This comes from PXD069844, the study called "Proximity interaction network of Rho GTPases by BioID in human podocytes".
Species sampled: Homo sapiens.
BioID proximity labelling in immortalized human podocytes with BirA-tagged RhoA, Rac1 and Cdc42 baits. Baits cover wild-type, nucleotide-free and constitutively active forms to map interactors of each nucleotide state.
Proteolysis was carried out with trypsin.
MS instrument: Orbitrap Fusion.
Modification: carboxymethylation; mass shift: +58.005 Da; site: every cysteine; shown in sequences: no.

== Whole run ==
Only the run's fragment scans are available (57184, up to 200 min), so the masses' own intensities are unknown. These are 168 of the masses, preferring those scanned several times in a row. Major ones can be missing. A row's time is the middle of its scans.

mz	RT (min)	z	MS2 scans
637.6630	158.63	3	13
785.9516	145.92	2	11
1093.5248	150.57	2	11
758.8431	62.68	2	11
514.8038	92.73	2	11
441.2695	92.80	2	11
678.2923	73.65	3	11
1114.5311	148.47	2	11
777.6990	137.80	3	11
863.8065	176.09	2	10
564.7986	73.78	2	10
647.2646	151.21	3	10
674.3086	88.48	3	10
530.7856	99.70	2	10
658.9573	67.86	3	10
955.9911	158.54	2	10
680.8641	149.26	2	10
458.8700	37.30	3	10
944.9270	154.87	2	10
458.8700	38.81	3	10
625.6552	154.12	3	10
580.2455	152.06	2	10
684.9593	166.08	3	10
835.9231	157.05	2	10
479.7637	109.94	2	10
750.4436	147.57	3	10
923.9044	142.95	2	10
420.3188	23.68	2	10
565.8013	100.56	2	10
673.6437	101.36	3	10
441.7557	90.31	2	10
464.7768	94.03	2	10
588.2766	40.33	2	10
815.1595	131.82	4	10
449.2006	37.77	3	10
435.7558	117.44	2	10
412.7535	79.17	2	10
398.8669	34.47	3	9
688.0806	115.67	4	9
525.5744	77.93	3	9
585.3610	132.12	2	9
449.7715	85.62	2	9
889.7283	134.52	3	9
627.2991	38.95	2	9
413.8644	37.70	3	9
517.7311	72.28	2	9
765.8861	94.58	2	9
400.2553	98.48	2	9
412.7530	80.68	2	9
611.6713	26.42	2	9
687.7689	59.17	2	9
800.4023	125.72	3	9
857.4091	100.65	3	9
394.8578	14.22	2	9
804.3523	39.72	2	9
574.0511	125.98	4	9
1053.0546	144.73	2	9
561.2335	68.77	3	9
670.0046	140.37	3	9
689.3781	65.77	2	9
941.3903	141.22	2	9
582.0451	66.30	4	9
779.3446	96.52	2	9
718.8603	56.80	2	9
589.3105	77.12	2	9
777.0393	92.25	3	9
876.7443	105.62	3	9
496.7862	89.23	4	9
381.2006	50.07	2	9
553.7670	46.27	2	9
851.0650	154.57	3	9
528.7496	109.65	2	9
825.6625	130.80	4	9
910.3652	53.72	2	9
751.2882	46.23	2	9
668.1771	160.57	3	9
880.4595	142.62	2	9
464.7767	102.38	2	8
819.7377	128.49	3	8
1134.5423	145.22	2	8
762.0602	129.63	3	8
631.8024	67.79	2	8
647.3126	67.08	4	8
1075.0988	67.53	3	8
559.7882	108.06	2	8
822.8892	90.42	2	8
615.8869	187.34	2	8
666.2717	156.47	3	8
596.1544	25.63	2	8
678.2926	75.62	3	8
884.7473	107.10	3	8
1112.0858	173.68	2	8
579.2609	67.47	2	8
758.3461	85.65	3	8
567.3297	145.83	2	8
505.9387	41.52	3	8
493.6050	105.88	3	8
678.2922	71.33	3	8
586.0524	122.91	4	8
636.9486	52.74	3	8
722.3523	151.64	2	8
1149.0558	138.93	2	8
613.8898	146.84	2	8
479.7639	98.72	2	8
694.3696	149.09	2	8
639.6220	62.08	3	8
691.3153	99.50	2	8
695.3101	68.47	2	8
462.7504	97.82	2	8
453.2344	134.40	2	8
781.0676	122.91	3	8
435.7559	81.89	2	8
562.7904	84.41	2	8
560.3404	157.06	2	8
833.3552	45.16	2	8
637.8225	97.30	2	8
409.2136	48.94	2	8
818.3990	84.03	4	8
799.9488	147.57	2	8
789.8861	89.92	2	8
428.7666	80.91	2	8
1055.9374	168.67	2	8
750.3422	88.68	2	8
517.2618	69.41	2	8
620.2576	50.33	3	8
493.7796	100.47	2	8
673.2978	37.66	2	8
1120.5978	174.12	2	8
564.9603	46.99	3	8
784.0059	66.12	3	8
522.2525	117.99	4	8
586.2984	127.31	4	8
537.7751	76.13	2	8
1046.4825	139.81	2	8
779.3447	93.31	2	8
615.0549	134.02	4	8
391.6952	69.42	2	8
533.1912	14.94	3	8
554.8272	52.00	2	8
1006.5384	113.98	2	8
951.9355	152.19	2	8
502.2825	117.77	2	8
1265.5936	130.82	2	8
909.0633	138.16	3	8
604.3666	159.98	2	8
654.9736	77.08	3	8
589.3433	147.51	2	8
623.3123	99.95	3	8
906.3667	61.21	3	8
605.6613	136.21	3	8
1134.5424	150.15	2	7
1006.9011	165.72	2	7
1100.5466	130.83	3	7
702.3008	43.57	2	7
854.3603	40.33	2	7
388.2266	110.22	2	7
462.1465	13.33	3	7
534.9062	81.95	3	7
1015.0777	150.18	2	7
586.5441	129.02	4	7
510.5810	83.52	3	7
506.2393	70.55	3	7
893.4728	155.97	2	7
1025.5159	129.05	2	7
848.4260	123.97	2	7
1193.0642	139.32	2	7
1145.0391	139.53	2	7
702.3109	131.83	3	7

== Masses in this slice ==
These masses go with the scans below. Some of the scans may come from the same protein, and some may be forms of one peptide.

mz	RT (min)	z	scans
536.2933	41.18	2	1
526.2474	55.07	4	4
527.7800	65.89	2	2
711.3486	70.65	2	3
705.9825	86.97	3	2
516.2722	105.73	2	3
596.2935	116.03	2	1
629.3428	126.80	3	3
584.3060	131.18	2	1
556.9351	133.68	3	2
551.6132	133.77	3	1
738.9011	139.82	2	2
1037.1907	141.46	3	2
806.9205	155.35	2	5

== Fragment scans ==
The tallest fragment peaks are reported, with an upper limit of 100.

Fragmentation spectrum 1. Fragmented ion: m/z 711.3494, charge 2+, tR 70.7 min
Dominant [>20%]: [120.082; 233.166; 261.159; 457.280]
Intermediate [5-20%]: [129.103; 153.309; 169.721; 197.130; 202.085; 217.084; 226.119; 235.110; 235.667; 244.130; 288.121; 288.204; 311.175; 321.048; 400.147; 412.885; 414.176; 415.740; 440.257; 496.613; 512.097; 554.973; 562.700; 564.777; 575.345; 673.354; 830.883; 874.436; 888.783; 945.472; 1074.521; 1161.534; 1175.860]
Match: IFSEASNSEPVNK
Conf.: 0.99
Source protein: Cell growth-regulating nucleolar protein (LYAR, Q9NX58)
Peaks accounted for: immonium F 120.08, y1-H2O 129.10, internal PV 197.13, internal SN 202.09, internal SE 217.08, a2 233.17, internal FS 235.11, y2-NH3 244.13, b2 261.16, internal SEA 288.12, internal PVN 311.18, y4-NH3 440.26, y4 457.28, y6 673.35, y8 874.44, y9 945.47, y10 1074.52, b11 1161.53

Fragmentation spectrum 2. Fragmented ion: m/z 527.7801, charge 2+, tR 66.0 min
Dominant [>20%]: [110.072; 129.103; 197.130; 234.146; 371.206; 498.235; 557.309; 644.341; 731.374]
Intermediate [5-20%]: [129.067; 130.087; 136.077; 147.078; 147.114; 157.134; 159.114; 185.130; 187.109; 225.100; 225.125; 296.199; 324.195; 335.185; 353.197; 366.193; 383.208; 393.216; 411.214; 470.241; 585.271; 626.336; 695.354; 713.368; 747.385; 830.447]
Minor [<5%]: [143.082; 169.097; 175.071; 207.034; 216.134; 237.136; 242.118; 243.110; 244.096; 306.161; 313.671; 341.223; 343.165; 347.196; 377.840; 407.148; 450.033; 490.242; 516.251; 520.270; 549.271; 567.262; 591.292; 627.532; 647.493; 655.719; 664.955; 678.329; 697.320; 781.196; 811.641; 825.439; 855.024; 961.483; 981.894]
Match: [-17.0265]-QLVSSSVHSK
Conf.: 0.99
Source protein: Cdc42 effector protein 4 (CDC42EP4, Q9H3Q1)
Peaks accounted for: immonium H 110.07, y1-H2O 129.10, y1-NH3 130.09, internal SS-CO 147.08, y1 147.11, internal VS-CO 159.11, internal VS-H2O 169.10, internal SS 175.07, internal VS 187.11, a2 197.13, y2-H2O 216.13, internal HS 225.10, b2 225.13, y2 234.15, internal VH 237.14, a3 296.20, y6-H2O^2+ 313.67, b3 324.20, y3-H2O 353.20, y7^2+ 366.19, y3 371.21, b4-H2O 393.22, b8^2+ 411.21, y5 557.31, y6-H2O 626.34, y6 644.34, y7-H2O 713.37, y7 731.37, y8 830.45

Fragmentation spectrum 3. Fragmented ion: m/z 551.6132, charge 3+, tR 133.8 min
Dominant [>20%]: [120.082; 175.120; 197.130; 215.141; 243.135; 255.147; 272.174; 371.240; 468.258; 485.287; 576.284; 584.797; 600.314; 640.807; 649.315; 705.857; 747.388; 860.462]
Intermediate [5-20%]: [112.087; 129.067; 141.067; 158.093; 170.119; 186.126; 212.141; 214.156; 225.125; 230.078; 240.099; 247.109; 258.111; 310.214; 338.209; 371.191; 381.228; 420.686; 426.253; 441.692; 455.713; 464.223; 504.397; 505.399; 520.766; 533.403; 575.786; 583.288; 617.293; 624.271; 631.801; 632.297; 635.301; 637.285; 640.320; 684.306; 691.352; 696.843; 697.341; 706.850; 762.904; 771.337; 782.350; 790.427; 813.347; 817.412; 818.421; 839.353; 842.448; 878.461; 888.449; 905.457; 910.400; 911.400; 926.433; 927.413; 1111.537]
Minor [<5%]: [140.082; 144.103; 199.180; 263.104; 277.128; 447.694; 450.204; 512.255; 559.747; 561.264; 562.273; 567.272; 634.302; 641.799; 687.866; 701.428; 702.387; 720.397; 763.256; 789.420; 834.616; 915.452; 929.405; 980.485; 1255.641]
Match: none found

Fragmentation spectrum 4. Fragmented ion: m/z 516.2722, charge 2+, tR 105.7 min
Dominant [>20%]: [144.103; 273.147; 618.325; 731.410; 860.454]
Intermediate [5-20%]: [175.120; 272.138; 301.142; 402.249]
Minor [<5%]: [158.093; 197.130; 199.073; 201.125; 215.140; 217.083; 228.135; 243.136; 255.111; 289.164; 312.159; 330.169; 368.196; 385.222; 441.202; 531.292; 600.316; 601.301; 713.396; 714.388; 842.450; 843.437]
Match: none found

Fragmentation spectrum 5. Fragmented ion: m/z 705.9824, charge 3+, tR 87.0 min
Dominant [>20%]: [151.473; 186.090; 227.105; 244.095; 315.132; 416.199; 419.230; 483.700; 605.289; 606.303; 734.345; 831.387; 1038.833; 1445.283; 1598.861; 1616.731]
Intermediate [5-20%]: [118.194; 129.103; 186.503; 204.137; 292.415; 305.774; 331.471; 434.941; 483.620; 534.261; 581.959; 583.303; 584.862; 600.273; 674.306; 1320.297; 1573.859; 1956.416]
Match: GQEADLEAGGEEVPEAN[+0.9840]GSAGK
Conf.: 0.90
Source protein: Cell growth-regulating nucleolar protein (LYAR, Q9NX58)
Peaks accounted for: y1-H2O 129.10, b2 186.09, y2 204.14, internal PE 227.11, internal GGE 244.10, b3 315.13, y9^2+ 416.20, y5 419.23, y6 534.26, y7 605.29, y8 734.35, y9 831.39

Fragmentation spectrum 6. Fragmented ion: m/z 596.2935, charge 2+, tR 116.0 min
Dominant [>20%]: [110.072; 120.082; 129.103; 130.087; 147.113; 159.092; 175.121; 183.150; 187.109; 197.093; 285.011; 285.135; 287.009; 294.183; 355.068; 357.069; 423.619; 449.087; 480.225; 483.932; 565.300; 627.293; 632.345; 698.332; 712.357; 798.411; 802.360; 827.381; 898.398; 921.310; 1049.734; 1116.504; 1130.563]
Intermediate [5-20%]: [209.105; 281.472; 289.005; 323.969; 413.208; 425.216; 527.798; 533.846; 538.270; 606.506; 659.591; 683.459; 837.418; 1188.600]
Match: [+27.9949]-SVQHFAEAFK
Conf.: 0.75
Other candidates: S[+27.9949]VQHFAEAFK [0.05]; anything else [0.20]
Too few site-determining ions to place the modification firmly.
Source protein: WW domain-containing oxidoreductase (WWOX, Q9NZC7)
Peaks accounted for (first sequence): immonium H 110.07, immonium F 120.08, y1-H2O 129.10, y1-NH3 130.09, y1 147.11, a2 187.11, b2-H2O 197.09, internal HF 285.14, y2 294.18, y7^2+ 425.22, b4 480.23, y5 565.30, b5 627.29, b6 698.33, y6 712.36, b7 827.38, b8 898.40

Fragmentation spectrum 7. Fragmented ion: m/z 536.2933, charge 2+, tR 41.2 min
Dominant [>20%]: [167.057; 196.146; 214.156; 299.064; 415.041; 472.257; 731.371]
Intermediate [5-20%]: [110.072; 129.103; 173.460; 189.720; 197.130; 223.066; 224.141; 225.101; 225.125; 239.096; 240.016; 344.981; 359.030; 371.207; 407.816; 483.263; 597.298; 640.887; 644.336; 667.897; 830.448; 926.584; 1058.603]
Compared with scan 2, the neutral mass is about 17.03 Da heavier. The peaks in common include that scan's y3, y6, y7 and y8.
Match: QLVSSSVHSK
Conf.: 0.99
Source protein: Cdc42 effector protein 4 (CDC42EP4, Q9H3Q1)
Peaks accounted for: immonium H 110.07, y1-H2O 129.10, a2 214.16, b2-H2O 224.14, b2-NH3 225.13, y3 371.21, y9^2+ 472.26, y6 644.34, y7 731.37, y8 830.45

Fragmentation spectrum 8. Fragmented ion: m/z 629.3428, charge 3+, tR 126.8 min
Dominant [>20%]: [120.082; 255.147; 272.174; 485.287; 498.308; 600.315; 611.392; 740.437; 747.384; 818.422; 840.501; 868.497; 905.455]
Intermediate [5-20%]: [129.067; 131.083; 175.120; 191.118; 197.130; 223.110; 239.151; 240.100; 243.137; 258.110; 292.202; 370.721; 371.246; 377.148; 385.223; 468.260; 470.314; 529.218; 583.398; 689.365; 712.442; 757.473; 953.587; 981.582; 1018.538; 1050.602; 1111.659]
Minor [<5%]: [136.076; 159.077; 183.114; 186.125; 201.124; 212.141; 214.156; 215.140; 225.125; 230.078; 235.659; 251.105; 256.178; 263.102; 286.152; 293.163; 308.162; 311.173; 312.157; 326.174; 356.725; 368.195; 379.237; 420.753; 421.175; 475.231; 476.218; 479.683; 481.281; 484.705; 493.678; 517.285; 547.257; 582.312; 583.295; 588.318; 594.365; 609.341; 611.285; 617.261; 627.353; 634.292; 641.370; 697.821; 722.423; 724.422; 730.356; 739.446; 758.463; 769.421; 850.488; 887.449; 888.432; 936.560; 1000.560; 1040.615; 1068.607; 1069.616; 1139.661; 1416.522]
Match: VRELLEQISAFDNVPR
Conf.: 0.99
Source protein: Cell growth-regulating nucleolar protein (LYAR, Q9NX58)
Peaks accounted for: immonium F 120.08, internal SA-CO 131.08, internal SA 159.08, y1 175.12, internal IS-H2O 183.11, y3^2+ 186.13, internal VP 197.13, internal IS 201.12, internal EL-CO 215.14, internal EL-H2O 225.13, internal DN 230.08, b2-NH3 239.15, internal EQ-H2O 240.10, internal EL 243.14, y2-NH3 255.15, b2 256.18, internal EQ 258.11, internal FD 263.10, y2 272.17, internal RE 286.15, internal NVP 311.17, b3-NH3 368.20, b6^2+ 370.72, y3 371.25, internal FDN 377.15, b3 385.22, internal SAFD 421.18, y4-NH3 468.26, a4 470.31, internal FDNV 476.22, b4-NH3 481.28, y4 485.29, b4 498.31, a5 583.40, b5-NH3 594.37, y5 600.32, b5 611.39, a6 712.44, b6-H2O 722.42, y6-NH3 730.36, b6 740.44, y6 747.38, y7 818.42, a7 840.50, b7-H2O 850.49, b7 868.50, y8-H2O 887.45, y8-NH3 888.43, y8 905.46, a8 953.59, b8 981.58, y9 1018.54, a9 1040.62, b9-H2O 1050.60, b9 1068.61, b9 M+1 1069.62, a10 1111.66, b10 1139.66

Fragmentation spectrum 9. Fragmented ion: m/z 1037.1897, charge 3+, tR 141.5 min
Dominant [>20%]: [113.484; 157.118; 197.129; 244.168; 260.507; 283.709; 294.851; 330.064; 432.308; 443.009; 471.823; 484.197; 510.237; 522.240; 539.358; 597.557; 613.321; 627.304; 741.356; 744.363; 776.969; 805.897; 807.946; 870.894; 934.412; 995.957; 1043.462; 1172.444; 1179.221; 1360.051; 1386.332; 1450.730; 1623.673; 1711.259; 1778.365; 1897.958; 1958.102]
Match: RN[-17.0265]GAAGPHSPDPLLDEQAFGDLTDLPVVPK
Conf.: 0.35
Other candidates: anything else [0.65]
Source protein: Cdc42 effector protein 4 (CDC42EP4, Q9H3Q1), if the peptide is right
Peaks accounted for: y2 244.17, b6 510.24, b11^2+ 522.24, y5 539.36, b13^2+ 627.30, b15^2+ 741.36, b8 744.36, b16^2+ 805.90, b11 1043.46

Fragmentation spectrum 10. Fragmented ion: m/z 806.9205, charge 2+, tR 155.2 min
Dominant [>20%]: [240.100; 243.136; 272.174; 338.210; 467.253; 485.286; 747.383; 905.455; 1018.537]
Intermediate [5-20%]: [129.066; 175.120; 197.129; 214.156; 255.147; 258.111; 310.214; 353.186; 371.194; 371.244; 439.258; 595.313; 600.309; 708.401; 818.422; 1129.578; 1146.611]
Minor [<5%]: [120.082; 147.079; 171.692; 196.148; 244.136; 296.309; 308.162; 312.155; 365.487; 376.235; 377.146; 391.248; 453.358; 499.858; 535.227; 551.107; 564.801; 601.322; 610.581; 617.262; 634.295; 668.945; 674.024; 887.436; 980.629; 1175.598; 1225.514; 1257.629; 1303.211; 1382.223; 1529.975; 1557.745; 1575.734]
Relative to scan 8, this peptide measures about 273.18 Da lighter. Shared peaks include scan 8's y2, y3, y4, y5, y6, y7, y8 and y9. Shifted by that mass: scan 8's b6 to 467.25 (b4 here), b7 to 595.31 (b5 here), b8 to 708.40 (b6 here).
Match: ELLE[-18.0106]QISAFDNVPR
Conf.: 0.85
Other candidates: anything else [0.15]
Source protein: Cell growth-regulating nucleolar protein (LYAR, Q9NX58)
Peaks accounted for: immonium F 120.08, y1 175.12, internal VP 197.13, internal E[-18.0106]Q 240.10, b2 243.14, y2-NH3 255.15, y2 272.17, b3-H2O 338.21, internal LE[-18.0106]Q 353.19, y3 371.24, internal FDN 377.15, a4 439.26, b4 467.25, y4 485.29, y10-H2O^2+ 564.80, b5 595.31, y5 600.31, b6 708.40, y6 747.38, y7 818.42, y8-H2O 887.44, y8 905.46, y9 1018.54, y10-NH3 1129.58, y11 1257.63

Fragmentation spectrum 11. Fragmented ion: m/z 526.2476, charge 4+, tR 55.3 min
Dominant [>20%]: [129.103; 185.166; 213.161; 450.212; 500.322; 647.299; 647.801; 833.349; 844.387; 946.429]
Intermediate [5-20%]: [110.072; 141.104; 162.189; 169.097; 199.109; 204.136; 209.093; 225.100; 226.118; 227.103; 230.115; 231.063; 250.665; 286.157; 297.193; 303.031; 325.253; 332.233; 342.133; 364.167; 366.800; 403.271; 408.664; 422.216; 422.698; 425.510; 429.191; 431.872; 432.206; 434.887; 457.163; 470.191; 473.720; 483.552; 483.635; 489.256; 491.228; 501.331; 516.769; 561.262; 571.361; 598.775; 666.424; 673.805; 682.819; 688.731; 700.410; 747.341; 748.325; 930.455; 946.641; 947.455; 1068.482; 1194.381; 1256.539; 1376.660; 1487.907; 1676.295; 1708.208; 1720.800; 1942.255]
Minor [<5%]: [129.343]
Match: LPEHPEGGEPEDDEAPAKGK
Conf.: 0.90
Source protein: Cell growth-regulating nucleolar protein (LYAR, Q9NX58)
Peaks accounted for: immonium H 110.07, y1-H2O 129.10, y2 204.14, y5^2+ 250.67, y3 332.23, y4 403.27, b9^2+ 473.72, y5 500.32, y6 571.36, y7 700.41, y9 930.46, b9 946.43

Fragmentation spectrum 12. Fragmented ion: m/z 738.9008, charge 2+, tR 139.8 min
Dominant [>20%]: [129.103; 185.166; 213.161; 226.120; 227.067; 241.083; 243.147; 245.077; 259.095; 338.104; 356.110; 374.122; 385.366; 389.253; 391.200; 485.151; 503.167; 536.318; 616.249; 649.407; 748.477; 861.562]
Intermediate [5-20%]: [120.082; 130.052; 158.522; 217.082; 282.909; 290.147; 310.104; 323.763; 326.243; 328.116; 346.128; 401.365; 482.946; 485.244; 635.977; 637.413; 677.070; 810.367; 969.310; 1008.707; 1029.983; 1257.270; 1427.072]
Match: [+27.9949]-SEEELLVIFNKK
Conf.: 0.70
Other candidates: S[+27.9949]EEELLVIFNKK [0.15]
Too few site-determining ions to place the modification firmly.
Source protein: Cell growth-regulating nucleolar protein (LYAR, Q9NX58)
Peaks accounted for (first sequence): immonium F 120.08, y1-H2O 129.10, internal LV-CO 185.17, internal LV 213.16, a2 217.08, b2-H2O 227.07, internal EE-H2O 241.08, internal NK 243.15, b2 245.08, internal EE 259.10, a3 346.13, b3-H2O 356.11, b3 374.12, y3 389.25, b4-H2O 485.15, b4 503.17, y4 536.32, b5 616.25, y5 649.41, y6 748.48, y7 861.56

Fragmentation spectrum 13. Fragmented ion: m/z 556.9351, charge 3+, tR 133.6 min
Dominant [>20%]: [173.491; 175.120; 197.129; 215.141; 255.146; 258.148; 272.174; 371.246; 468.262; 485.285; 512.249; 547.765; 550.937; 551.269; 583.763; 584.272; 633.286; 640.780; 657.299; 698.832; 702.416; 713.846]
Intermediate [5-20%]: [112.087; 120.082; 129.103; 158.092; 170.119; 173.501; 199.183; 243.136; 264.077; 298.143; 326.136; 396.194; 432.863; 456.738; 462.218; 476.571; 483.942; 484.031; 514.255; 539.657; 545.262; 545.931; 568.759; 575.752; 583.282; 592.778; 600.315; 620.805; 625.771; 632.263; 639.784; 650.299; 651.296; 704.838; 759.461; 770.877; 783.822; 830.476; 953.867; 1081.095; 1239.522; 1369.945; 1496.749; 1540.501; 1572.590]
Relative to scan 10, the neutral mass is about 55.96 Da heavier. The peaks in common include that scan's b2, y1, y2, y3 and y4.
Match: ELLEQISAFDNVPR + a calcium ion in place of two protons (+37.947 Da) (site open)
Conf.: 0.90
Source protein: Cell growth-regulating nucleolar protein (LYAR, Q9NX58)
Peaks accounted for: immonium R-NH3 112.09, immonium F 120.08, y1-NH3 158.09, y1 175.12, internal VP 197.13, a2 215.14, b2 243.14, y2-NH3 255.15, y2 272.17, y3 371.25, y4-NH3 468.26, y4 485.29, precursor-H2O^3+ 550.94, precursor-NH3^3+ 551.27, y10^2+ 592.78, y11^2+ 657.30, y12-H2O^2+ 704.84, y12^2+ 713.85

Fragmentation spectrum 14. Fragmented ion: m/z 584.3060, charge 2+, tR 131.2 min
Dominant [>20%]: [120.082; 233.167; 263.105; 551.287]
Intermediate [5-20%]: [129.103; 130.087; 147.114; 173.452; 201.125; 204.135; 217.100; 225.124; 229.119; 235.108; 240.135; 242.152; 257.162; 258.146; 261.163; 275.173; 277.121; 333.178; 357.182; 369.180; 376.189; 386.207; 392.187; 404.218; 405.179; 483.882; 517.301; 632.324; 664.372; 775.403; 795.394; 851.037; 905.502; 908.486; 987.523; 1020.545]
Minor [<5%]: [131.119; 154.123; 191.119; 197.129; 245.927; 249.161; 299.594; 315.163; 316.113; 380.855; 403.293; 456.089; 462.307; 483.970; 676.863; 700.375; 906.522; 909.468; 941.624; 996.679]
Match: FDLQLFEQK
Conf.: 0.99
Source protein: Intersectin-2 (ITSN2, Q9NZM3)
Peaks accounted for: immonium F 120.08, y1-H2O 129.10, y1-NH3 130.09, y1 147.11, internal DL-CO 201.13, internal DL 229.12, a2 235.11, internal LQ 242.15, y2-H2O 257.16, y2-NH3 258.15, b2 263.11, y2 275.17, internal FE 277.12, internal DLQ 357.18, b3 376.19, y3-H2O 386.21, y3 404.22, internal FEQ 405.18, y4 551.29, y5 664.37, y6-NH3 775.40, y8 1020.55
Likely co-fragmented peptide: LFLYDIAEGK (2+, m/z 584.82): y2 204.14, b2 261.16, y3 333.18, y5 517.30, y7 795.39, y8 908.49

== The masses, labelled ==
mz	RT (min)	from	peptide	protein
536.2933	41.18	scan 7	QLVSSSVHSK	CDC42EP4
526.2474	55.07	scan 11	LPEHPEGGEPEDDEAPAKGK	LYAR
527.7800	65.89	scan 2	[-17.0265]-QLVSSSVHSK	CDC42EP4
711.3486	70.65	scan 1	IFSEASNSEPVNK	LYAR
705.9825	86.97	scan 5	GQEADLEAGGEEVPEAN[+0.9840]GSAGK	LYAR
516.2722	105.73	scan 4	unknown	-
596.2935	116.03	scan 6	[+27.9949]-SVQHFAEAFK (site uncertain)	WWOX
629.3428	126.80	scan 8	VRELLEQISAFDNVPR	LYAR
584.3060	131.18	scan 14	FDLQLFEQK	ITSN2
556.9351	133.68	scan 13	ELLEQISAFDNVPR + a calcium ion in place of two protons (+37.947 Da) (site open)	LYAR
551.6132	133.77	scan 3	unknown	-
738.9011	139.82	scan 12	[+27.9949]-SEEELLVIFNKK (site uncertain)	LYAR
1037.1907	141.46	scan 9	RN[-17.0265]GAAGPHSPDPLLDEQAFGDLTDLPVVPK (only a guess)	CDC42EP4, if the peptide is right
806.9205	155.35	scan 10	ELLE[-18.0106]QISAFDNVPR	LYAR

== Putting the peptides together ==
- Scans 1, 5, 8, 10, 11, 12 and 13: 6 peptides of Cell growth-regulating nucleolar protein (LYAR, Q9NX58). These scans cover residues 94-109, 136-148, 226-247, 289-308 and 350-361 of its 379 residues.